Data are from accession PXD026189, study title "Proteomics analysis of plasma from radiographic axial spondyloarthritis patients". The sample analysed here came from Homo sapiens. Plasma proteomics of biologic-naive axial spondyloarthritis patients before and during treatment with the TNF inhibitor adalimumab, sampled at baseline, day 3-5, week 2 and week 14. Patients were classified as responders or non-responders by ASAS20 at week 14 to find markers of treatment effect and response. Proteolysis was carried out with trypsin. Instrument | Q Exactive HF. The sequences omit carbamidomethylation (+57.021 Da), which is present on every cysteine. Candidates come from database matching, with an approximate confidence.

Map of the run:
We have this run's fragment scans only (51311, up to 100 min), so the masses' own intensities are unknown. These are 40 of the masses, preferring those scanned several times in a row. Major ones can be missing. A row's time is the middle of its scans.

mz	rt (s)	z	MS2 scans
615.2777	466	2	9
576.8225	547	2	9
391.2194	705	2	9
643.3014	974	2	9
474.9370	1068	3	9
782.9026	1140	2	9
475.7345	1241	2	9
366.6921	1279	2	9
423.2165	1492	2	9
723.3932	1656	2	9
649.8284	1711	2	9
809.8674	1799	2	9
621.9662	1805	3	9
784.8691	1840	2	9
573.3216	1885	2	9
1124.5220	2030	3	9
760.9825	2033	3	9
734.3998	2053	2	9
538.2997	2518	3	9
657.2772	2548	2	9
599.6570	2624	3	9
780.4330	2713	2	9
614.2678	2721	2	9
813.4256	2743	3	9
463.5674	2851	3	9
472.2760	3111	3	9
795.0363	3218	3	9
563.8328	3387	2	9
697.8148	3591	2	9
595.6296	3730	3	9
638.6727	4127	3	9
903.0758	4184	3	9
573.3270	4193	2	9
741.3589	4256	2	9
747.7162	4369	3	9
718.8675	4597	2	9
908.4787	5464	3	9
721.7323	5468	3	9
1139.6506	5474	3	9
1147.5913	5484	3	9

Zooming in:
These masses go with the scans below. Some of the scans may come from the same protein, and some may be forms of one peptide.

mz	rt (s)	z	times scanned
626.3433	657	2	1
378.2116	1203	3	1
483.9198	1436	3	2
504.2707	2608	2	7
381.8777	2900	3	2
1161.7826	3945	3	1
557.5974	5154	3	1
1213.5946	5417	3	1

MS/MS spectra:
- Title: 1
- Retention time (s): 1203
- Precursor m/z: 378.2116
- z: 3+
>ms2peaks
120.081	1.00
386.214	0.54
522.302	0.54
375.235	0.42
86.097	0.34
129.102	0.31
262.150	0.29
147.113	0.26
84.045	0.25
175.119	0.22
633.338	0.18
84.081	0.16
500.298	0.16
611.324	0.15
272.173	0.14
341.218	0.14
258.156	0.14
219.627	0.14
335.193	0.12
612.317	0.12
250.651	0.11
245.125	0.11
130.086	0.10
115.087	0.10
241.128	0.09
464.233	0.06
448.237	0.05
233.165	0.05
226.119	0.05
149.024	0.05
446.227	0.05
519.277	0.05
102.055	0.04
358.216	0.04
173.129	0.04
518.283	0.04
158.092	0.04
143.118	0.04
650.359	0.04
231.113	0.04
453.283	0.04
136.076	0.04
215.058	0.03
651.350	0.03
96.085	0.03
Leading candidate: TRQPQFISR
Assignment confidence: 99%
Other possibilities: none found
Labelled peaks:
84.045: Q-17 immonium
86.097: L/I immonium
120.081: F immonium
158.092: y1-17
175.119: y1
226.119: int(QP)
241.128: b2-17
245.125: y2-17
258.156: b2
262.150: y2
358.216: a3
375.235: y3
386.214: b3
522.302: y4
611.324: b5
633.338: y5-17
650.359: y5

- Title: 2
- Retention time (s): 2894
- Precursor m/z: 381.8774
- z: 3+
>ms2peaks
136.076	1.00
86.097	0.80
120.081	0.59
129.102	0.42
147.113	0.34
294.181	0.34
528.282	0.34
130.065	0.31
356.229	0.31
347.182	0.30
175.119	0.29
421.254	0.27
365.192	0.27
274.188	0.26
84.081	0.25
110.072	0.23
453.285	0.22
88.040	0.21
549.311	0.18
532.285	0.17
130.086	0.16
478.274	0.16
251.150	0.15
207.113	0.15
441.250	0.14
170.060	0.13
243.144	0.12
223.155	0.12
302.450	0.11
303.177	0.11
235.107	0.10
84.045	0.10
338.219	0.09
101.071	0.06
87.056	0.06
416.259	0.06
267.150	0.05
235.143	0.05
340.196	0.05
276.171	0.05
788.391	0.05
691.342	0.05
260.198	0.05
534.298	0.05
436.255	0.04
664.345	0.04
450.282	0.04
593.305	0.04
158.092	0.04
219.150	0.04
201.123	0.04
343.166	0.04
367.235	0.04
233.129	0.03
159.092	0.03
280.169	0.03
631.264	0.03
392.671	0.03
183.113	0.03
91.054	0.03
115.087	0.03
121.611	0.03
Leading candidate: NKIPYSFFK
Assignment confidence: 99%
Other possibilities: none found
Labelled peaks:
84.081: K-17 immonium
86.097: L/I immonium
87.056: a1
120.081: F immonium
129.102: y1-18
130.086: y1-17
136.076: Y immonium
147.113: y1
207.113: int(SF-28)
235.107: int(SF)
243.144: b2
276.171: y2-18
294.181: y2
338.219: b3-18
356.229: b3
436.255: b4-17
441.250: y3
453.285: b4
528.282: y4
691.342: y5
788.391: y6

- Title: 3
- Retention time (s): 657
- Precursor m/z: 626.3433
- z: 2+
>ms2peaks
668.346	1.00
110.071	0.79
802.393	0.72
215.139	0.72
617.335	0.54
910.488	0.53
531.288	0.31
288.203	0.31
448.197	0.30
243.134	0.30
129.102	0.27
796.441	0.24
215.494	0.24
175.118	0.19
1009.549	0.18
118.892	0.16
Leading candidate: EIVNKHNELR
Assignment confidence: 99%
Other possibilities: none found
Labelled peaks:
110.071: H immonium
175.118: y1
215.139: a2
243.134: b2
288.203: y2
531.288: y4
617.335: precursor-18^2
668.346: y5
796.441: y6
910.488: y7
1009.549: y8

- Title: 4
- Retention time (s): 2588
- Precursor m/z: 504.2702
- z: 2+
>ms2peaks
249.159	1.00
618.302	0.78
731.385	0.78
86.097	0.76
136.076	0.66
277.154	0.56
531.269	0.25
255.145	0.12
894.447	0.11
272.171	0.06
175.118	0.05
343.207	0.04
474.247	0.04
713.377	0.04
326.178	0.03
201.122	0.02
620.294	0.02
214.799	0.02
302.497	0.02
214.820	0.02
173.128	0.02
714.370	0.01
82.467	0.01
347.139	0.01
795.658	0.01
Leading candidate: IYISGMAPR
Assignment confidence: 99%
Other possibilities: none found
Labelled peaks:
86.097: L/I immonium
136.076: Y immonium
173.128: int(IS-28)
175.118: y1
201.122: int(IS)
249.159: a2
255.145: y2-17
272.171: y2
277.154: b2
326.178: y3-17
343.207: y3
347.139: int(SGMA)
474.247: y4
531.269: y5
618.302: y6
713.377: y7-18
731.385: y7
894.447: y8

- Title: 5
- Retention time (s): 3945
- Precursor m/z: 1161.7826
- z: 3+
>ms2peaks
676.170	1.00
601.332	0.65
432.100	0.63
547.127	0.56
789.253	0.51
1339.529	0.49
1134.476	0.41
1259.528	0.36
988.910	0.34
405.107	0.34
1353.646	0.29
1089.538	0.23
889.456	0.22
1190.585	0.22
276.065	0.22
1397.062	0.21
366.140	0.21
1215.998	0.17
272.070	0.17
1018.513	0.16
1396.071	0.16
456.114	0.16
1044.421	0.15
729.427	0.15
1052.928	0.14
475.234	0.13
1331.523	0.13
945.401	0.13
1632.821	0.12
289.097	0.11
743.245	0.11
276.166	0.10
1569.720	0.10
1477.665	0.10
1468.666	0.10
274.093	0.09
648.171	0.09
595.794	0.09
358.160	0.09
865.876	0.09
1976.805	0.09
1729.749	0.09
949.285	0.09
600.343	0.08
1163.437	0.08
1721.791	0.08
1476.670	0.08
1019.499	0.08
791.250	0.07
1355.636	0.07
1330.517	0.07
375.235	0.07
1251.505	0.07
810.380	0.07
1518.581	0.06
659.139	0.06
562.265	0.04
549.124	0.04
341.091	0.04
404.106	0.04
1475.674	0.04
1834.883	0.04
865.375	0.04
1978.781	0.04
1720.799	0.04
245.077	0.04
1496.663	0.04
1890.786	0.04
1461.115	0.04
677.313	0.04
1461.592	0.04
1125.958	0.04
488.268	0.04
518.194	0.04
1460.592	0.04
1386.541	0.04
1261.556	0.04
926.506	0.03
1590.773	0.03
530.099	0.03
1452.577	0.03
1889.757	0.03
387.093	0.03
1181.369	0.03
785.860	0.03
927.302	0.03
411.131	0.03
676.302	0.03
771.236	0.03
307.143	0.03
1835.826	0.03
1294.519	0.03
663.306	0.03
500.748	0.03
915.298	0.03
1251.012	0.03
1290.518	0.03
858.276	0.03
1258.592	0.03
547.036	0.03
Leading candidate: CQCDELCSYYQSCCTDYTAECKPQ[+0.9840]VTR
Assignment confidence: 95%
Other possibilities: none found
Labelled peaks:
245.077: int(DE)
272.070: b2-17
276.065: int(CD)
276.166: y2
289.097: b2
358.160: int(DEL)
375.235: y3
387.093: int(CDE-18)
405.107: int(CDE)
411.131: int(CSY)
432.100: b3-17
500.748: y8-18^2
518.194: int(CDEL)
547.127: b4-17
595.794: y10^2
601.332: y5
676.170: b5-17
729.427: y6
789.253: b6-17
865.375: y14^2
889.456: y7
945.401: y15^2
949.285: b7-17
988.910: y16^2
1018.513: y8
1044.421: y17-17^2
1052.928: y17^2
1089.538: y9
1125.958: y18-17^2
1134.476: y18^2
1190.585: y10
1215.998: y19^2
1251.012: y20-17^2
1251.505: y20-17^2 M+1
1259.528: y20^2
1330.517: y21-18^2
1339.529: y21^2
1353.646: y11
1396.071: y22^2
1460.592: y23^2
1468.666: y12
1569.720: y13
1729.749: y14
1889.757: y15
1976.805: y16

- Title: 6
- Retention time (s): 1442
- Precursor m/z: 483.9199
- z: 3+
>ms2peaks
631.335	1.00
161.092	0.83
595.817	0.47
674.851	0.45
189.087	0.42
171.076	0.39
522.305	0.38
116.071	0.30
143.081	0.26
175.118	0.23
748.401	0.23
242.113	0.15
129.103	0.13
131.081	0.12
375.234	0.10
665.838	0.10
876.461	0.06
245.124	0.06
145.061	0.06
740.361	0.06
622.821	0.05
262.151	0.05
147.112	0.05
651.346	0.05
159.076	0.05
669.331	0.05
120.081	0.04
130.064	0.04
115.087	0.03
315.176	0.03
Against scan 1, this peptide measures about 317.12 Da heavier. Recurring here: that scan's y1, y2, y3 and y4.
Leading candidate: TSAGTRQPQ[+0.9840]FISR
Assignment confidence: 98%
Other possibilities: none found
Labelled peaks:
120.081: F immonium
131.081: int(SA-28)
159.076: int(SA)
161.092: a2
171.076: b2-18
175.118: y1
189.087: b2
242.113: b3-18
245.124: y2-17
262.151: y2
315.176: int(GTR)
375.234: y3
522.305: y4
595.817: y10^2
622.821: y11-17^2
631.335: y11^2
651.346: y5
674.851: y12^2
748.401: y6
876.461: y7

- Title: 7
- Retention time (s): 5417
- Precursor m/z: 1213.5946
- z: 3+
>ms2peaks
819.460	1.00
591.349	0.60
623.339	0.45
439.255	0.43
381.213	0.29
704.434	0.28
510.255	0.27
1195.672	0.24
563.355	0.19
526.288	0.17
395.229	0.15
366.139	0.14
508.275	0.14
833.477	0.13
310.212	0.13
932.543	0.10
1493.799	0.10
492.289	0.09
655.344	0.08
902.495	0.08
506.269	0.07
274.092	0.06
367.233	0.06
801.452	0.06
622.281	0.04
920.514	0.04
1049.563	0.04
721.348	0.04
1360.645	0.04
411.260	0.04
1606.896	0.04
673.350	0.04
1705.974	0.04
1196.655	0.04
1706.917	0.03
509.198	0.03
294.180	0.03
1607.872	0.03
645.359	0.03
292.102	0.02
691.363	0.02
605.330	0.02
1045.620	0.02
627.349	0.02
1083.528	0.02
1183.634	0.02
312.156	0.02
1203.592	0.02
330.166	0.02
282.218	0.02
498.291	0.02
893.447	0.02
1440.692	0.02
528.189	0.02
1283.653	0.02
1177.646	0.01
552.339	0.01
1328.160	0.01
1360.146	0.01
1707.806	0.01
Leading candidate: TSKSSLHRPLDLDTPTSEESSSSFEQ[+0.9840]LSVPTFK
Assignment confidence: 55%
Other possibilities: ETVLTFIDPEGSEVDM[+15.9949]VEEIDHIGIISFPDFK selected as M+1 10%; something else 35%
Labelled peaks for the first candidate:
294.180: y2
395.229: y3
492.289: y4
591.349: y5
902.495: y8-18
920.514: y8
1049.563: y9
1283.653: y11
1360.146: b25^2
1360.645: b25^2 M+1
1440.692: y13-17

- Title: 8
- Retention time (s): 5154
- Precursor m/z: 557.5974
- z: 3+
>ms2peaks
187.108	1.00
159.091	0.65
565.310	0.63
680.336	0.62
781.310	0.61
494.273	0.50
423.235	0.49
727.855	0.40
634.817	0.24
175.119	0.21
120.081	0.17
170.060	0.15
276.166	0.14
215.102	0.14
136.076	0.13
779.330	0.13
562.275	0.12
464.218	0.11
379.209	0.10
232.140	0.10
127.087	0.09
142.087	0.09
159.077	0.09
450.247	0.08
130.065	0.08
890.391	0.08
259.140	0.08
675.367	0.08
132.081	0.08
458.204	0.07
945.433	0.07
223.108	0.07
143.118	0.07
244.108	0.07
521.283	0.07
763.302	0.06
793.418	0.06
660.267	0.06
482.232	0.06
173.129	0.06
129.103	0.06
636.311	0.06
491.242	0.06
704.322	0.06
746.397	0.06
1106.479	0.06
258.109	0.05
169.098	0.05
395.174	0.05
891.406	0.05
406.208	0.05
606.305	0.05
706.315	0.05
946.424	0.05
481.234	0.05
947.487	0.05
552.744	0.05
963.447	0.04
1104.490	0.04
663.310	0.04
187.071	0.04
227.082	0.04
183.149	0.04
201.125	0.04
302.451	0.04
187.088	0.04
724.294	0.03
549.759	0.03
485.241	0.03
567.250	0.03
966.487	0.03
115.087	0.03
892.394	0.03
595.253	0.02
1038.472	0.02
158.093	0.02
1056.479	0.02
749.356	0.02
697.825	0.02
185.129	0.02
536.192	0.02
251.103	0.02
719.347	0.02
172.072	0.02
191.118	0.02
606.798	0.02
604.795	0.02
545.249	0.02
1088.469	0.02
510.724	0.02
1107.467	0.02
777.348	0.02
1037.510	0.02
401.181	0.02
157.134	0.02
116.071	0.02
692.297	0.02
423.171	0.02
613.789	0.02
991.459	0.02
Leading candidate: DVWGIEGPIDAAFTR plus an aluminium ion in place of three protons (+23.958 Da), site not determined
Assignment confidence: 90%
Other possibilities: none found
Labelled peaks:
120.081: F immonium
158.093: y1-17
159.077: int(DA-28)
159.091: W immonium
175.119: y1
187.071: int(DA)
187.108: a2
215.102: b2
244.108: int(WG)
258.109: int(DAA)
259.140: y2-17
276.166: y2
401.181: b3
406.208: y3-17
423.235: y3
458.204: b4
494.273: y4
565.310: y5
663.310: y6-17
680.336: y6
724.294: b6
763.302: b7-18
781.310: b7
793.418: y7
947.487: y9
1088.469: b10-18
1106.479: b10

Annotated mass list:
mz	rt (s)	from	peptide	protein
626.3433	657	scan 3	EIVNKHNELR	CRISP3 (or a close relative)
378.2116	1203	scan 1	TRQPQFISR	VTN
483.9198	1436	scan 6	TSAGTRQPQ[+0.9840]FISR	VTN
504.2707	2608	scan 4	IYISGMAPR	VTN
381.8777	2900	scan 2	NKIPYSFFK	QSOX1
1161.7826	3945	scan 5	CQCDELCSYYQSCCTDYTAECKPQ[+0.9840]VTR	VTN
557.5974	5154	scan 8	DVWGIEGPIDAAFTR and an aluminium ion in place of three protons (+23.958 Da), position not fixed by the fragments	VTN
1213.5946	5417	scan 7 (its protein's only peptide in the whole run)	TSKSSLHRPLDLDTPTSEESSSSFEQ[+0.9840]LSVPTFK (uncertain)	BLTP1, if the peptide is right (rests on one peptide)

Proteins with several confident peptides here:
- Scans 1, 4, 5, 6 and 8: 5 peptides of Vitronectin (VTN, P04004). These scans cover residues 38-64, 198-212, 325-337 and 354-362 of its 478 residues.